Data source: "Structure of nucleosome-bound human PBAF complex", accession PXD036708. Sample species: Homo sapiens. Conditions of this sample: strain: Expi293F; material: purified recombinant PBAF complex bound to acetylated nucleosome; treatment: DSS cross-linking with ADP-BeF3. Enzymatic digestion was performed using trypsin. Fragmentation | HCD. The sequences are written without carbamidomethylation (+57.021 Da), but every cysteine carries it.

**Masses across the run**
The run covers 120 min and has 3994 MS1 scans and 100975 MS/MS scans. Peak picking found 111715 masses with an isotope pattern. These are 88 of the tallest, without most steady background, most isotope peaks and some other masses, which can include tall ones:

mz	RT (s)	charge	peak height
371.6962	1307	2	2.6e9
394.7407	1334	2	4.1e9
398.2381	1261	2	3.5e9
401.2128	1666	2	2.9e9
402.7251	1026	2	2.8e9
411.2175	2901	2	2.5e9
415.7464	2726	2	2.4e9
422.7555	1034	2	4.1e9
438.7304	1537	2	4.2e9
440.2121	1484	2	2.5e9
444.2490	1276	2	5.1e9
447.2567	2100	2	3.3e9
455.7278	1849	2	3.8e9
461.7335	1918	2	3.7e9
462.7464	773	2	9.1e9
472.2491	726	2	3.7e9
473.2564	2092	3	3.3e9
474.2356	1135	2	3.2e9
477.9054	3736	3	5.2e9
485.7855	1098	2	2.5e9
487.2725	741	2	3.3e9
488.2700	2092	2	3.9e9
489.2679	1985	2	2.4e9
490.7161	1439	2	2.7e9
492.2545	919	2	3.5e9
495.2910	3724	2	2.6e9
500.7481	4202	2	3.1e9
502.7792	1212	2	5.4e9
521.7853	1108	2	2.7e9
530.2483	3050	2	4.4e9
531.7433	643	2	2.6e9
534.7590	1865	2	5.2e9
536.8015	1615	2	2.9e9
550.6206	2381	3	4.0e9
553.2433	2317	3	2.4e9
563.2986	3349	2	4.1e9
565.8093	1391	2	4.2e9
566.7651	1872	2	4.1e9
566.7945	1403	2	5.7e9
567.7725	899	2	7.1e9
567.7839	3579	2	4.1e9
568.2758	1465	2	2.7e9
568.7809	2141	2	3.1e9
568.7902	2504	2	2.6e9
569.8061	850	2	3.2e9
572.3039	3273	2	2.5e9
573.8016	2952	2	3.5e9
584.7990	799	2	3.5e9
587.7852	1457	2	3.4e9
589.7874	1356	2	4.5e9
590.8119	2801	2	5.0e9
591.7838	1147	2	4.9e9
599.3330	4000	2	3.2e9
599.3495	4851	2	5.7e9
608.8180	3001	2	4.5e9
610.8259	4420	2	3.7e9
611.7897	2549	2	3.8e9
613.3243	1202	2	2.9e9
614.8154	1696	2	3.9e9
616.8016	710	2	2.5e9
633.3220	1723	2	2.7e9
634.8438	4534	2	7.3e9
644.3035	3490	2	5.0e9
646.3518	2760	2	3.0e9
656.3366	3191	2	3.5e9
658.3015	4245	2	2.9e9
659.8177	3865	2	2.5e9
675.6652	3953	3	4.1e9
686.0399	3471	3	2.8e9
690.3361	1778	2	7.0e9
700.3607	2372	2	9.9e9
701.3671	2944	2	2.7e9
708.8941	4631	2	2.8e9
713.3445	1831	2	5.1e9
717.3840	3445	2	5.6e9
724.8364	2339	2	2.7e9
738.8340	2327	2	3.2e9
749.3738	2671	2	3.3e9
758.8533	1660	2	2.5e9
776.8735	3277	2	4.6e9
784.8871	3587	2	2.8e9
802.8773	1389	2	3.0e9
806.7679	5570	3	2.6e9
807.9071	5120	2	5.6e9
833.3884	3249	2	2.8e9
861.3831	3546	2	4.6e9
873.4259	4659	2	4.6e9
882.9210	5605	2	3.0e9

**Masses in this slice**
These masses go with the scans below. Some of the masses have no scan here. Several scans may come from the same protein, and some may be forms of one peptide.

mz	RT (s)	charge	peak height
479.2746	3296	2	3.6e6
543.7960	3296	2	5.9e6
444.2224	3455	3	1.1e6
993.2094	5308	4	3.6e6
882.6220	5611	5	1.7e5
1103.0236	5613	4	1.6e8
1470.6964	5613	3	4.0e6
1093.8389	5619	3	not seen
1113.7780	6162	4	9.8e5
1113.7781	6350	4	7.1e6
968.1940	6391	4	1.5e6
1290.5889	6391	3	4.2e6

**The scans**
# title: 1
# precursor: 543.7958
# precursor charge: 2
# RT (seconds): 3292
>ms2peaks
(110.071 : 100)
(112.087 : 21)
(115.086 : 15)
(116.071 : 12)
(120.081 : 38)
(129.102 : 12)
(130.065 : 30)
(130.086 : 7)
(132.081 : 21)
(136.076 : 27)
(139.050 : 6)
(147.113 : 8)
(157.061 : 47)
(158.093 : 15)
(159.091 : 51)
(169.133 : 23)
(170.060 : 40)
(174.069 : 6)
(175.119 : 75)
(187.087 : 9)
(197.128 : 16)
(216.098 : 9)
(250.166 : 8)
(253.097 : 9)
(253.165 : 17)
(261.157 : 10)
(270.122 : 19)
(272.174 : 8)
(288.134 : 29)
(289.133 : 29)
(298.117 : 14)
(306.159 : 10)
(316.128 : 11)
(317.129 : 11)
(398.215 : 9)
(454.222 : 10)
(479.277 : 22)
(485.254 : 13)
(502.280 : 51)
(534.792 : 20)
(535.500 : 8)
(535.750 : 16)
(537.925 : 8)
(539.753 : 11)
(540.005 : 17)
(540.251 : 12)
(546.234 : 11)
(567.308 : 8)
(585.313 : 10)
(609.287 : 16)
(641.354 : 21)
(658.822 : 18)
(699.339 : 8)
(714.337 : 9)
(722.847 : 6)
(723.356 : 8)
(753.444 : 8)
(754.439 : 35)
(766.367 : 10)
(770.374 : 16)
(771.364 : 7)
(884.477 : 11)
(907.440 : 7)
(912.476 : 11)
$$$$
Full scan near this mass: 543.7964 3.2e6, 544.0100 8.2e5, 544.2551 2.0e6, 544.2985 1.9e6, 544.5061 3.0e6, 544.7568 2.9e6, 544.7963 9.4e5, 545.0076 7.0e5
ID: EWLRPVMR (0.99)
Protein: SWI/SNF complex subunit SMARCC1 (SMARCC1, Q92922)
Peak identities: 175.119 (y1) | 502.280 (y4) | 159.091 (imm W) | 754.439 (y6-17) | 289.133 (y2-17) | 288.134 (a2) | 479.277 (y7(2+)) | 641.354 (y5-17) | 112.087 (imm R-17) | 534.792 (parent-18(2+)) | 158.093 (y1-17) | 298.117 (b2-18) | 485.254 (y4-17) | 316.128 (b2) | 912.476 (b7) | 884.477 (a7) | 306.159 (y2) | 585.313 (b4) | 567.308 (b4-18)

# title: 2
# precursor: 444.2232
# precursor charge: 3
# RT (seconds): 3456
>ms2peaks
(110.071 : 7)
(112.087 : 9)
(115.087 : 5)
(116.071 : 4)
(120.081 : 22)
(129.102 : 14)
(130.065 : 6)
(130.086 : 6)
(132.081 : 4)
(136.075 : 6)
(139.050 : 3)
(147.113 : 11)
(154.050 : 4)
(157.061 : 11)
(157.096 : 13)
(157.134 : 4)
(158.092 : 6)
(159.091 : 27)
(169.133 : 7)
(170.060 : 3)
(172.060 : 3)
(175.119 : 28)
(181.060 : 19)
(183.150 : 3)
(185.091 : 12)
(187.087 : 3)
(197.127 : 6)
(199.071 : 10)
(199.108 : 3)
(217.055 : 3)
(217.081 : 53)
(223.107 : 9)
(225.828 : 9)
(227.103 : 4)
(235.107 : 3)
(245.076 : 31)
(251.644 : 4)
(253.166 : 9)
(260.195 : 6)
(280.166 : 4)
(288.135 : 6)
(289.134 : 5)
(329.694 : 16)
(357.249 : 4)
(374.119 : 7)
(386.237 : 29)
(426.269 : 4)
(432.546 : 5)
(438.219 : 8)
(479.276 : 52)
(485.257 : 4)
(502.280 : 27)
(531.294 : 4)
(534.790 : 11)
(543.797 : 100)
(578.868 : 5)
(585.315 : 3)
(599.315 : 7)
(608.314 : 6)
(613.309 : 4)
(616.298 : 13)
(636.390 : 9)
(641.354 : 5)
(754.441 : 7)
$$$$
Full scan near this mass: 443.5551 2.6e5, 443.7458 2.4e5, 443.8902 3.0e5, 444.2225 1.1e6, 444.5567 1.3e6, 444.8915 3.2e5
Compared with scan 1, this peptide measures about 244.07 Da heavier. Shared peaks include that scan's y1, y4 and y7(2+).
ID: DEEWLRPVMR (0.99)
Protein: SWI/SNF complex subunit SMARCC1 (SMARCC1, Q92922)
Peak identities: 543.797 (y8(2+)) | 217.081 (a2) | 479.276 (y7(2+)) | 245.076 (b2) | 386.237 (y6(2+)) | 175.119 (y1) | 502.280 (y4) | 159.091 (imm W) | 329.694 (y5(2+)) | 534.790 (y8-18(2+)) | 112.087 (imm R-17) | 438.219 (parent-18(3+)) | 169.133 (PV-28 internal) | 754.441 (y6-17) | 599.315 (y9-18(2+)) | 374.119 (b3) | 197.127 (PV internal) | 158.092 (y1-17) | 608.314 (y9(2+)) | 641.354 (y5-17) | 289.134 (y2-17) | 485.257 (y4-17) | 251.644 (y4(2+)) | 585.315 (EWLR internal)

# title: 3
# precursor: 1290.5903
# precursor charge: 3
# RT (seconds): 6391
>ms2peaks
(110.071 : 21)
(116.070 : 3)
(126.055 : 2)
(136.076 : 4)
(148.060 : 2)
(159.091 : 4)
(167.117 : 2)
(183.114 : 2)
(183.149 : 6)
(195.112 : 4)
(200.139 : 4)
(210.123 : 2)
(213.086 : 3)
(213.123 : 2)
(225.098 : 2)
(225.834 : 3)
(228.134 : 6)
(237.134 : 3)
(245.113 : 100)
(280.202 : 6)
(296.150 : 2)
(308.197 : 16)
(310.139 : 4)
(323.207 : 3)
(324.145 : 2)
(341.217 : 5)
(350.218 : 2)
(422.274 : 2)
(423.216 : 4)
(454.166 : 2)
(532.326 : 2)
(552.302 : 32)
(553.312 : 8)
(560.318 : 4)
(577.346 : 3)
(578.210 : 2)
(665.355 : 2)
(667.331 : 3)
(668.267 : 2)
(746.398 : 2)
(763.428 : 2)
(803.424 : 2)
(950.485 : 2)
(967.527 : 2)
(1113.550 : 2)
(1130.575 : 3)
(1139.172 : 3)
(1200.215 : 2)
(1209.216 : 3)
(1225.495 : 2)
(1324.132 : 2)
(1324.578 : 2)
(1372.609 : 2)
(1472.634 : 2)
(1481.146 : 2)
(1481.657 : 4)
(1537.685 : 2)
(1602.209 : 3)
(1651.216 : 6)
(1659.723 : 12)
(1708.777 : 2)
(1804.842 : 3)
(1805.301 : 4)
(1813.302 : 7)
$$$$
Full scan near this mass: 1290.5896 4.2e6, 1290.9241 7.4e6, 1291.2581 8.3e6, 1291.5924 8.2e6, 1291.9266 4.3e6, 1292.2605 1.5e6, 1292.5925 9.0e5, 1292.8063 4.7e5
ID: QVLVHWGFYPDSYDTWVHSNDVDAEIEDPPIPE (0.90)
Protein: SWI/SNF complex subunit SMARCC1 (SMARCC1, Q92922)
Peak identities: 245.113 (y2) | 552.302 (y5) | 110.071 (imm H) | 308.197 (PPI internal) | 1659.723 (b28(2+)) | 1813.302 (b31(2+)) | 1651.216 (b28-17(2+)) | 228.134 (b2) | 341.217 (b3) | 1481.657 (b25(2+) iso1) | 200.139 (a2) | 159.091 (imm W) | 195.112 (PP internal) | 560.318 (b5-17) | 310.139 (DPP internal) | 423.216 (VHW internal) | 136.076 (imm Y) | 1804.842 (b31-17(2+)) | 577.346 (b5) | 237.134 (VH internal) | 1130.575 (b9) | 213.086 (PD internal) | 667.331 (y6) | 323.207 (b3-18) | 1602.209 (b27(2+)) | 1537.685 (b26(2+)) | 763.428 (b6) | 1113.550 (b9-17) | 324.145 (HW internal) | 454.166 (HSND internal) | 1472.634 (b25-17(2+)) | 1481.146 (b25(2+)) | 167.117 (PP-28 internal) | 1372.609 (b23-17(2+)) | 950.485 (b8-17) | 296.150 (HW-28 internal) | 578.210 (PDSYD internal) | 210.123 (b2-18) | 746.398 (b6-17) | 225.098 (HS internal) | 422.274 (b4-18) | 803.424 (b7-17) | 350.218 (LVH internal) | 967.527 (b8) | 148.060 (y1)

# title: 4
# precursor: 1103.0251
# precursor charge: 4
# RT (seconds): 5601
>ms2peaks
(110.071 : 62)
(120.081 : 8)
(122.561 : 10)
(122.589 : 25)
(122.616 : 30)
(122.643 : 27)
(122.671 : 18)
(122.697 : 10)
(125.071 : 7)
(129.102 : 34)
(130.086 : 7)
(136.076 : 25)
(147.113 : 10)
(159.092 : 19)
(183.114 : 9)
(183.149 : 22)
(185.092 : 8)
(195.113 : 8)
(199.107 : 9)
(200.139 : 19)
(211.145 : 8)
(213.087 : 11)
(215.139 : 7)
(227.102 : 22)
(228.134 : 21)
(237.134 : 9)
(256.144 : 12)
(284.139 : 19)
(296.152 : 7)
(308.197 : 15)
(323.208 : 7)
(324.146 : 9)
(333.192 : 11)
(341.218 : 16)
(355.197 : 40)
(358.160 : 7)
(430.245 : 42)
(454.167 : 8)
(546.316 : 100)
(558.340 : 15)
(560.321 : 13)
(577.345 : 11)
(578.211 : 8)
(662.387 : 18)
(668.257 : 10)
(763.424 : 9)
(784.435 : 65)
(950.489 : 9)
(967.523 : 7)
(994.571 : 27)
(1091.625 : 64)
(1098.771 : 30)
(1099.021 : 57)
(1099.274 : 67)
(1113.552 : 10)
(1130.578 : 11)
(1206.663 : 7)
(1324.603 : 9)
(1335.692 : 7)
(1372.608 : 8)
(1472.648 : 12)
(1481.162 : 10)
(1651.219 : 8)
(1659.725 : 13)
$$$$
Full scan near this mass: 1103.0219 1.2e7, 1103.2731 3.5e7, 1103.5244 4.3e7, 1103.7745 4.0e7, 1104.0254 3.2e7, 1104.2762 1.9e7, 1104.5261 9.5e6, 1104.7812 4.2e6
Against scan 3, the neutral mass is about 539.32 Da heavier. Recurring here: that scan's b2, b3, b5, b6, b8, b9, b25(2+) and b28(2+). Moved by the same mass: scan 3's y2 to 784.435 (y6 here), y5 to 1091.625 (y9 here).
ID: QVLVHWGFYPDSYDTWVHSNDVDAEIEDPPIPEKPWK (0.90)
Protein: SWI/SNF complex subunit SMARCC1 (SMARCC1, Q92922)
Peak identities: 546.316 (y9(2+)) | 1099.274 (parent-17(4+) iso2) | 784.435 (y6) | 1091.625 (y9) | 110.071 (imm H) | 1099.021 (parent-17(4+) iso1) | 430.245 (y3) | 355.197 (PEK internal) | 129.102 (y1-18) | 1098.771 (parent-17(4+)) | 994.571 (y8) | 136.076 (imm Y) | 227.102 (PE internal) | 183.149 (PI-28 internal) | 228.134 (b2) | 284.139 (PW internal) | 200.139 (a2) | 159.092 (imm W) | 662.387 (PPIPEK internal) | 341.218 (b3) | 308.197 (PPI internal) | 558.340 (y4) | 560.321 (b5-17) | 1659.725 (b28(2+)) | 256.144 (PW-28 internal) | 1472.648 (b25-17(2+)) | 1130.578 (b9) | 213.087 (PD internal) | 577.345 (b5) | 333.192 (y2) | 1113.552 (b9-17) | 147.113 (y1) | 1481.162 (b25(2+)) | 763.424 (b6) | 324.146 (HW internal) | 199.107 (PE-28 internal) | 950.489 (b8-17) | 237.134 (VH internal) | 578.211 (PDSYD internal) | 211.145 (PI internal) | 1651.219 (b28-17(2+)) | 185.092 (PD-28 internal) | 1372.608 (b23-17(2+)) | 454.167 (HSND internal) | 120.081 (imm F) | 195.113 (PP internal) | 967.523 (b8) | 323.208 (b3-18) | 1335.692 (y11) | 130.086 (y1-17) | 296.152 (HW-28 internal) | 358.160 (IED internal)

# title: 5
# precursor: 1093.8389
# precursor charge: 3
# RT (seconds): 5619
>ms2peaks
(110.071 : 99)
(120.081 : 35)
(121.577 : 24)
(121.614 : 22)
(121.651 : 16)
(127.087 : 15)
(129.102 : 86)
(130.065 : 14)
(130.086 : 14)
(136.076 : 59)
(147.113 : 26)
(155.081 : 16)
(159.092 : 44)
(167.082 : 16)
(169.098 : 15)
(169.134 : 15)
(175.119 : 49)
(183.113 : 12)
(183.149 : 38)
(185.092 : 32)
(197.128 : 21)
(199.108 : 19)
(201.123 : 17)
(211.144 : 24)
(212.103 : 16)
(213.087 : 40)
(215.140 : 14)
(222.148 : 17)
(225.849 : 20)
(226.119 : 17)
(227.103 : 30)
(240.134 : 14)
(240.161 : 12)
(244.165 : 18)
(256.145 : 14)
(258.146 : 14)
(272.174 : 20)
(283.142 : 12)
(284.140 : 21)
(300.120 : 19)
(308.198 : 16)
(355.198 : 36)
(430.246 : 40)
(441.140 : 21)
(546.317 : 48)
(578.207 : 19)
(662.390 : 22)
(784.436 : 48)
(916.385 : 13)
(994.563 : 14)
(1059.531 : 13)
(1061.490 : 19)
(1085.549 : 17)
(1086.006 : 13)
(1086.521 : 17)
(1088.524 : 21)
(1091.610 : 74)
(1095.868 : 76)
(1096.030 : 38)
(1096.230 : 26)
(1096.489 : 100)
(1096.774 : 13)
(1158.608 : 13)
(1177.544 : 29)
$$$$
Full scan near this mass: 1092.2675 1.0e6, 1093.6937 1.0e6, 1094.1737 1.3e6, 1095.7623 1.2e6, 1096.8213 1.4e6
Relative to scan 4, this peptide measures about 1129.58 Da lighter. Shared peaks include scan 4's y1, y3, y6, y8, y9 and y9(2+). Moved by the same mass, divided by the ion's charge: that scan's b25(2+) to 916.385 (b16(2+) here).
ID: PDSYDTWVHSNDVDAEIEDPPIPEKPWK (0.90)
Protein: SWI/SNF complex subunit SMARCC1 (SMARCC1, Q92922)
Peak identities: 110.071 (imm H) | 129.102 (y1-18) | 1091.610 (y9) | 136.076 (imm Y) | 546.317 (y9(2+)) | 784.436 (y6) | 159.092 (imm W) | 430.246 (y3) | 213.087 (b2) | 355.198 (PEK internal) | 185.092 (a2) | 147.113 (y1) | 662.390 (PPIPEK internal) | 1061.490 (y27(3+)) | 578.207 (b5) | 300.120 (b3) | 308.198 (PPI internal) | 994.563 (y8) | 130.086 (y1-17) | 916.385 (b16(2+))

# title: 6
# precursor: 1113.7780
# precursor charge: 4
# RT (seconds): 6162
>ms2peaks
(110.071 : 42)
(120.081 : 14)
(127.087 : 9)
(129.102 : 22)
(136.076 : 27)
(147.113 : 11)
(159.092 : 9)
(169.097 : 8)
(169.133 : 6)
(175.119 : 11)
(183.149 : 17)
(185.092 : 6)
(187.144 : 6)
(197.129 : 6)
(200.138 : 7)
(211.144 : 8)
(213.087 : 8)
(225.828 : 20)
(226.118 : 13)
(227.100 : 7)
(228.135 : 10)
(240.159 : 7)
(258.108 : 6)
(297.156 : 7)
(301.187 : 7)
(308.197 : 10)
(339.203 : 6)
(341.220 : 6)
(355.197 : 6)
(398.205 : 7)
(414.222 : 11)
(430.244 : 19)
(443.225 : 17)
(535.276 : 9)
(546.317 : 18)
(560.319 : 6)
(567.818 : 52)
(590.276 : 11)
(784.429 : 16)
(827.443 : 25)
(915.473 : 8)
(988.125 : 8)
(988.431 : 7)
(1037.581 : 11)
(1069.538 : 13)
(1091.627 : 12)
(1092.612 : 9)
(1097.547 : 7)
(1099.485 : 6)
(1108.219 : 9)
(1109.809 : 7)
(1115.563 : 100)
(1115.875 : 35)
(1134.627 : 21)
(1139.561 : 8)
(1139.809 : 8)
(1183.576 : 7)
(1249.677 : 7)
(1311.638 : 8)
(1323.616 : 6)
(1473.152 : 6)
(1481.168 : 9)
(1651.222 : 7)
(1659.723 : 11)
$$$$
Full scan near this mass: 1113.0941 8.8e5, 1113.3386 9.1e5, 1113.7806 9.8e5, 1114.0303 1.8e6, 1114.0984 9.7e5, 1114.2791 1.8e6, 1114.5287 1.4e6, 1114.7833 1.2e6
ID: QVLVHWGFYPDSYDTWVHSNDVDAEIEDPPIPEK(+43.01)PWK (0.35)
Protein: SWI/SNF complex subunit SMARCC1 (SMARCC1, Q92922), if the peptide is right
Peak identities: 567.818 (y9(2+)) | 110.071 (imm H) | 136.076 (imm Y) | 827.443 (y6) | 129.102 (y1-18) | 1134.627 (y9) | 430.244 (y3) | 120.081 (imm F) | 147.113 (y1) | 1037.581 (y8) | 1659.723 (b28(2+)) | 414.222 (y6(2+)) | 308.197 (PPI internal) | 228.135 (b2) | 1481.168 (b25(2+)) | 159.092 (imm W) | 1651.222 (b28-17(2+)) | 200.138 (a2) | 1249.677 (y10) | 398.205 (PEK(+43.01) internal) | 341.220 (b3) | 560.319 (b5-17) | 1323.616 (b22(2+))

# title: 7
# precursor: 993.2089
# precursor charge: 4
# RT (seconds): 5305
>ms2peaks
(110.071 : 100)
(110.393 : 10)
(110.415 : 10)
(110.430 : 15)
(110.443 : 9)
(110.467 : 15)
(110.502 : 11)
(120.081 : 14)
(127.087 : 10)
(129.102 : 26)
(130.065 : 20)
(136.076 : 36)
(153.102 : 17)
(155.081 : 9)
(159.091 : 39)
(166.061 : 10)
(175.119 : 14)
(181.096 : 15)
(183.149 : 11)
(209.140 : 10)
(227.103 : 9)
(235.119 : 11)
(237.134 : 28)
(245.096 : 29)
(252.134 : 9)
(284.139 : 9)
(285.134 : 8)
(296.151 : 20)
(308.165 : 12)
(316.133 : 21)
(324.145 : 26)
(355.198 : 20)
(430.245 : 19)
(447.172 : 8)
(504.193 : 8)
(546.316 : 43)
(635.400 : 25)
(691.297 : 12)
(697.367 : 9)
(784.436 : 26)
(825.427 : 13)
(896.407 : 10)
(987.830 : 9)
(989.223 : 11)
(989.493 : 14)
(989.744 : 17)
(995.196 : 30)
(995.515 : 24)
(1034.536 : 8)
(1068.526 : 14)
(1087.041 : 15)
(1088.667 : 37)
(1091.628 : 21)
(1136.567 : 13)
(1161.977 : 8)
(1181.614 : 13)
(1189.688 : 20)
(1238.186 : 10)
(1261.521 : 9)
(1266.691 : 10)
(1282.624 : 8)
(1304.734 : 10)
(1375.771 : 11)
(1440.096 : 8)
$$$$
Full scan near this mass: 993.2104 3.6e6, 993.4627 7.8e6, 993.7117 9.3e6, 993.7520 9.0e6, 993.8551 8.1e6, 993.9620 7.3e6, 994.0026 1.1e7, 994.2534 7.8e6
Relative to scan 4, this peptide measures about 439.26 Da lighter. Recurring here: scan 4's y3, y6, y9 and y9(2+). Moved by the same mass, divided by the ion's charge: that scan's b9 to 691.297 (b5 here), b25(2+) to 1261.521 (b21(2+) here), b28(2+) to 1440.096 (b24(2+) here).
ID: HWGFYPDSYDTWVHSNDVDAEIEDPPIPEKPWK (0.60)
Protein: SWI/SNF complex subunit SMARCC1 (SMARCC1, Q92922), if the peptide is right
Peak identities: 110.071 (imm H) | 546.316 (y9(2+)) | 159.091 (imm W) | 136.076 (imm Y) | 324.145 (b2) | 129.102 (y1-18) | 784.436 (y6) | 1091.628 (y9) | 355.198 (PEK internal) | 296.151 (a2) | 430.245 (y3) | 989.493 (y17(2+)) | 120.081 (imm F) | 691.297 (b5) | 1261.521 (b21(2+)) | 1440.096 (b24(2+))

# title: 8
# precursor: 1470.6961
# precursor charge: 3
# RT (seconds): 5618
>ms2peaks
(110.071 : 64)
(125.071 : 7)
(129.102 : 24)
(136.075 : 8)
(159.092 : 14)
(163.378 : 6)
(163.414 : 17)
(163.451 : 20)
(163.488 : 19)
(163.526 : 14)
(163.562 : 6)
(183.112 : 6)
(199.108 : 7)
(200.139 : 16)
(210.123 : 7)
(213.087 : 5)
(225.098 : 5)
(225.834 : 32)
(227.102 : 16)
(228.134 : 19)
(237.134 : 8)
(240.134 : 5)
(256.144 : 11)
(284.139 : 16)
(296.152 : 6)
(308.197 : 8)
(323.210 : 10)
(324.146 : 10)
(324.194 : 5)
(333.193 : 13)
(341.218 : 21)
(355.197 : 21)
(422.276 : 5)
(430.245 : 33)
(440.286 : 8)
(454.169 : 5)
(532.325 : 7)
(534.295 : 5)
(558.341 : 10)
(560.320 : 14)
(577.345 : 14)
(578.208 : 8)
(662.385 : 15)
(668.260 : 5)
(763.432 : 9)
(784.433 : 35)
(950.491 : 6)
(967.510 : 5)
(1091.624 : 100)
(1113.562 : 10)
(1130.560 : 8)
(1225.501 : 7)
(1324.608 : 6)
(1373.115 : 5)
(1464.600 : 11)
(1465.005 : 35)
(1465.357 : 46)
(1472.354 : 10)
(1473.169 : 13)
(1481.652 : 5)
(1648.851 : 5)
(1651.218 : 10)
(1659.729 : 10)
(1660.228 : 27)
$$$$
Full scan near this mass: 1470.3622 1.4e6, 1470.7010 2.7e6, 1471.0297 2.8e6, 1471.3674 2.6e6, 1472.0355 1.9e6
ID: QVLVHWGFYPDSYDTWVHSNDVDAEIEDPPIPEKPWK at M+1 (0.80); else QVLVHWGFYPDSYDTWVHSN(+0.98)DVDAEIEDPPIPEKPWK (0.10)
Either deamidation, or the instrument picked a heavier isotope.
Protein: SWI/SNF complex subunit SMARCC1 (SMARCC1, Q92922)
Peak identities (top candidate): 1091.624 (y9) | 110.071 (imm H) | 784.433 (y6) | 430.245 (y3) | 1660.228 (b28(2+) iso1) | 129.102 (y1-18) | 355.197 (PEK internal) | 341.218 (b3) | 228.134 (b2) | 227.102 (PE internal) | 284.139 (PW internal) | 200.139 (a2) | 662.385 (PPIPEK internal) | 159.092 (imm W) | 577.345 (b5) | 560.320 (b5-17) | 333.193 (y2) | 256.144 (PW-28 internal) | 558.341 (y4) | 323.210 (b3-18) | 1659.729 (b28(2+)) | 324.146 (HW internal) | 1651.218 (b28-17(2+)) | 1113.562 (b9-17) | 763.432 (b6) | 308.197 (PPI internal) | 237.134 (VH internal) | 440.286 (b4) | 136.075 (imm Y) | 578.208 (PDSYD internal) | 210.123 (b2-18) | 199.108 (PE-28 internal) | 950.491 (b8-17) | 296.152 (HW-28 internal) | 225.098 (HS internal) | 454.169 (HSND internal) | 534.295 (PPIPE internal) | 324.194 (b3-17) | 213.087 (PD internal) | 967.510 (b8) | 422.276 (b4-18) | 1648.851 (y14)

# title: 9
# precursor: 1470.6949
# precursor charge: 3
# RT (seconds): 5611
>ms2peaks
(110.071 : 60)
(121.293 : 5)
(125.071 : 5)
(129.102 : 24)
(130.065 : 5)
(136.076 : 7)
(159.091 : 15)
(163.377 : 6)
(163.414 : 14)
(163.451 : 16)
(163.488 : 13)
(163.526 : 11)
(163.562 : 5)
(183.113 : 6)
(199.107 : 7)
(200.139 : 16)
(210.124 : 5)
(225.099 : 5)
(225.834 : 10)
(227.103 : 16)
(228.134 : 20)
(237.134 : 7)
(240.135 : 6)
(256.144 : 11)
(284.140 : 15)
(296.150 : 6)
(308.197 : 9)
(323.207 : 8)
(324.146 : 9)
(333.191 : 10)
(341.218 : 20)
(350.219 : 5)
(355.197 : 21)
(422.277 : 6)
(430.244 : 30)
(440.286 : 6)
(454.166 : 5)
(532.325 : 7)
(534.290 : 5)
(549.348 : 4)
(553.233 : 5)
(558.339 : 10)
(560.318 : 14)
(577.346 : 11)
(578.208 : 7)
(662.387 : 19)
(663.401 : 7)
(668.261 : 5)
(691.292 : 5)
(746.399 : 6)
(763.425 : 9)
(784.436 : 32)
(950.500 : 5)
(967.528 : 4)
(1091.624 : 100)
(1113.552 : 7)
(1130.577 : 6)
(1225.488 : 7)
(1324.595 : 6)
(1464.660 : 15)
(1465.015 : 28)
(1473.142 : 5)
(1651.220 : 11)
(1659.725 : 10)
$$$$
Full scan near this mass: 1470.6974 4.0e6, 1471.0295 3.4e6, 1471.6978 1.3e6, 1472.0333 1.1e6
ID: QVLVHWGFYPDSYDTWVHSNDVDAEIEDPPIPEKPWK at M+1 (0.85)
Protein: SWI/SNF complex subunit SMARCC1 (SMARCC1, Q92922)
Peak identities: 1091.624 (y9) | 110.071 (imm H) | 784.436 (y6) | 430.244 (y3) | 129.102 (y1-18) | 355.197 (PEK internal) | 228.134 (b2) | 341.218 (b3) | 662.387 (PPIPEK internal) | 227.103 (PE internal) | 200.139 (a2) | 159.091 (imm W) | 284.140 (PW internal) | 560.318 (b5-17) | 577.346 (b5) | 256.144 (PW-28 internal) | 1651.220 (b28-17(2+)) | 1659.725 (b28(2+)) | 333.191 (y2) | 558.339 (y4) | 763.425 (b6) | 324.146 (HW internal) | 308.197 (PPI internal) | 323.207 (b3-18) | 1113.552 (b9-17) | 136.076 (imm Y) | 578.208 (PDSYD internal) | 199.107 (PE-28 internal) | 237.134 (VH internal) | 440.286 (b4) | 1130.577 (b9) | 296.150 (HW-28 internal) | 422.277 (b4-18) | 746.399 (b6-17) | 454.166 (HSND internal) | 225.099 (HS internal) | 210.124 (b2-18) | 534.290 (PPIPE internal) | 350.219 (LVH internal) | 549.348 (a5)

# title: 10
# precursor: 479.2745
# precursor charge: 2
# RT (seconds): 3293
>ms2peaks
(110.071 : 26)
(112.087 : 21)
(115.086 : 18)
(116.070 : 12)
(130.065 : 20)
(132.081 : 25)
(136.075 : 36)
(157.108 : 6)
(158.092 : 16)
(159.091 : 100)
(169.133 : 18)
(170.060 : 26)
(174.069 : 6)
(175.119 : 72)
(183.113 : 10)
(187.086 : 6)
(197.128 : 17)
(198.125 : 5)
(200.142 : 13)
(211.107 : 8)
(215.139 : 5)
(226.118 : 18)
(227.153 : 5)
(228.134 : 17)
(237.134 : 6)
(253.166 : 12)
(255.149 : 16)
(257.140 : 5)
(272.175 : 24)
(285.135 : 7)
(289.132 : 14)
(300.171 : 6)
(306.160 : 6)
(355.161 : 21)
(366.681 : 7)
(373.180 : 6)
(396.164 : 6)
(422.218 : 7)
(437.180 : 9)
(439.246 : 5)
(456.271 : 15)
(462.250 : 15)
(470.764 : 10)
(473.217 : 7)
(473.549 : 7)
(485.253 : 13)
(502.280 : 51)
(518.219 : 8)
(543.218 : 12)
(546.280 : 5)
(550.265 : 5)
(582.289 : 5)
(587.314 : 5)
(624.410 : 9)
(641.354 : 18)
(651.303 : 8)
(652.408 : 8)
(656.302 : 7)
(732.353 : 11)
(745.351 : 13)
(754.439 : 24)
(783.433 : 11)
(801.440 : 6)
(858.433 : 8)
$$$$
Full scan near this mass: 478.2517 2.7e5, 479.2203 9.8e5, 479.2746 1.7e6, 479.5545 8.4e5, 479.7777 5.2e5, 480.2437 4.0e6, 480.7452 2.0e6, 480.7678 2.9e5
Against scan 1, this peptide measures about 129.04 Da lighter. The two peak together, so the shorter may have broken off the longer in the ion source. Shared peaks include that scan's y1, y2 and y4. Moved by the same mass: that scan's b4 to 456.271 (b3 here), b7 to 783.433 (b6 here).
ID: WLRPVMR (0.95)
Protein: SWI/SNF complex subunit SMARCC1 (SMARCC1, Q92922)
Peak identities: 159.091 (imm W) | 175.119 (y1) | 502.280 (y4) | 272.175 (a2) | 754.439 (y6-17) | 112.087 (imm R-17) | 169.133 (PV-28 internal) | 641.354 (y5-17) | 197.128 (PV internal) | 158.092 (y1-17) | 456.271 (b3) | 289.132 (y2-17) | 485.253 (y4-17) | 783.433 (b6) | 470.764 (parent-17(2+)) | 157.108 (y1-18) | 306.160 (y2) | 300.171 (b2) | 439.246 (b3-17)

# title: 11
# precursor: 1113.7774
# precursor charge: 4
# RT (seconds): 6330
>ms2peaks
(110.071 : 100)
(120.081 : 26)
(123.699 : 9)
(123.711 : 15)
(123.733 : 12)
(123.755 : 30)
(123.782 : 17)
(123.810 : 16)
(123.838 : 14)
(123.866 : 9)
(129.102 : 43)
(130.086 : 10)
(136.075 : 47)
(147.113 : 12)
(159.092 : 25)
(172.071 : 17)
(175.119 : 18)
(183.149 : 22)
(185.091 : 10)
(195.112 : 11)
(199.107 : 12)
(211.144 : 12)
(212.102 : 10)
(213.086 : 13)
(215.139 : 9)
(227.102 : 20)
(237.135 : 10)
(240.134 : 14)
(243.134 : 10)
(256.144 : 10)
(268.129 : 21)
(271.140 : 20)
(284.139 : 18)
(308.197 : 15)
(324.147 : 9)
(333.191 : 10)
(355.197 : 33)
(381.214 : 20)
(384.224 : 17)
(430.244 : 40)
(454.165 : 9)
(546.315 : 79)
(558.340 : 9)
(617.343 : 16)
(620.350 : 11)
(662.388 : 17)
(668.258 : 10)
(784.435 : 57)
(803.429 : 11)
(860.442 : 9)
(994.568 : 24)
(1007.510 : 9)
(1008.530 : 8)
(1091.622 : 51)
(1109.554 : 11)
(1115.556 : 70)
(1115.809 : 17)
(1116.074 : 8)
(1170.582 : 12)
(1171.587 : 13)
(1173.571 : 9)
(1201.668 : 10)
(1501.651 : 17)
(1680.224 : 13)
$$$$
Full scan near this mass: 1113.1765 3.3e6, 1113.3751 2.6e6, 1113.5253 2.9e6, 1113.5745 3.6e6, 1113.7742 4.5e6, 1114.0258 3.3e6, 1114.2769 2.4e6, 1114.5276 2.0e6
ID: (+43.01)-QVLVHWGFYPDSYDTWVHSNDVDAEIEDPPIPEKPWK (0.40)
Protein: SWI/SNF complex subunit SMARCC1 (SMARCC1, Q92922), if the peptide is right
Peak identities: 110.071 (imm H) | 546.315 (y9(2+)) | 784.435 (y6) | 1091.622 (y9) | 136.075 (imm Y) | 129.102 (y1-18) | 430.244 (y3) | 355.197 (PEK internal) | 120.081 (imm F) | 159.092 (imm W) | 994.568 (y8) | 183.149 (PI-28 internal) | 227.102 (PE internal) | 271.140 (b2) | 284.139 (PW internal) | 384.224 (b3) | 662.388 (PPIPEK internal) | 172.071 (b1) | 308.197 (PPI internal) | 213.086 (PD internal) | 211.144 (PI internal) | 147.113 (y1) | 199.107 (PE-28 internal) | 620.350 (b5) | 195.112 (PP internal) | 333.191 (y2) | 256.144 (PW-28 internal) | 185.091 (PD-28 internal) | 130.086 (y1-17) | 243.134 (EI internal) | 237.135 (VH internal) | 558.340 (y4) | 215.139 (EI-28 internal) | 324.147 (HW internal) | 454.165 (HSND internal)

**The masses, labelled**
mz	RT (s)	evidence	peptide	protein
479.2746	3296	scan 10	WLRPVMR	SMARCC1
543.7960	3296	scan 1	EWLRPVMR	SMARCC1
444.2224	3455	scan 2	DEEWLRPVMR	SMARCC1
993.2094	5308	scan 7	HWGFYPDSYDTWVHSNDVDAEIEDPPIPEKPWK (uncertain)	SMARCC1, if the peptide is right
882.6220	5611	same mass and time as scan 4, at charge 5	QVLVHWGFYPDSYDTWVHSNDVDAEIEDPPIPEKPWK	SMARCC1
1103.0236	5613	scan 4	QVLVHWGFYPDSYDTWVHSNDVDAEIEDPPIPEKPWK	SMARCC1
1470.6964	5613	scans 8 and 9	QVLVHWGFYPDSYDTWVHSNDVDAEIEDPPIPEKPWK at M+1	SMARCC1
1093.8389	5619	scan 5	PDSYDTWVHSNDVDAEIEDPPIPEKPWK	SMARCC1
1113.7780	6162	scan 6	QVLVHWGFYPDSYDTWVHSNDVDAEIEDPPIPEK(+43.01)PWK (only a guess)	SMARCC1, if the peptide is right
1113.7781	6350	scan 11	(+43.01)-QVLVHWGFYPDSYDTWVHSNDVDAEIEDPPIPEKPWK (only a guess)	SMARCC1, if the peptide is right
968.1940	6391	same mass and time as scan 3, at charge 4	QVLVHWGFYPDSYDTWVHSNDVDAEIEDPPIPE	SMARCC1
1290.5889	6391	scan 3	QVLVHWGFYPDSYDTWVHSNDVDAEIEDPPIPE	SMARCC1

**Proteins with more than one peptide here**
- Scans 1, 2, 3, 4, 5, 8, 9 and 10: 6 peptides of SWI/SNF complex subunit SMARCC1 (SMARCC1, Q92922). These scans cover residues 215-224 and 228-264 of its 1105 residues. Scans 6, 7 and 11 may belong here too.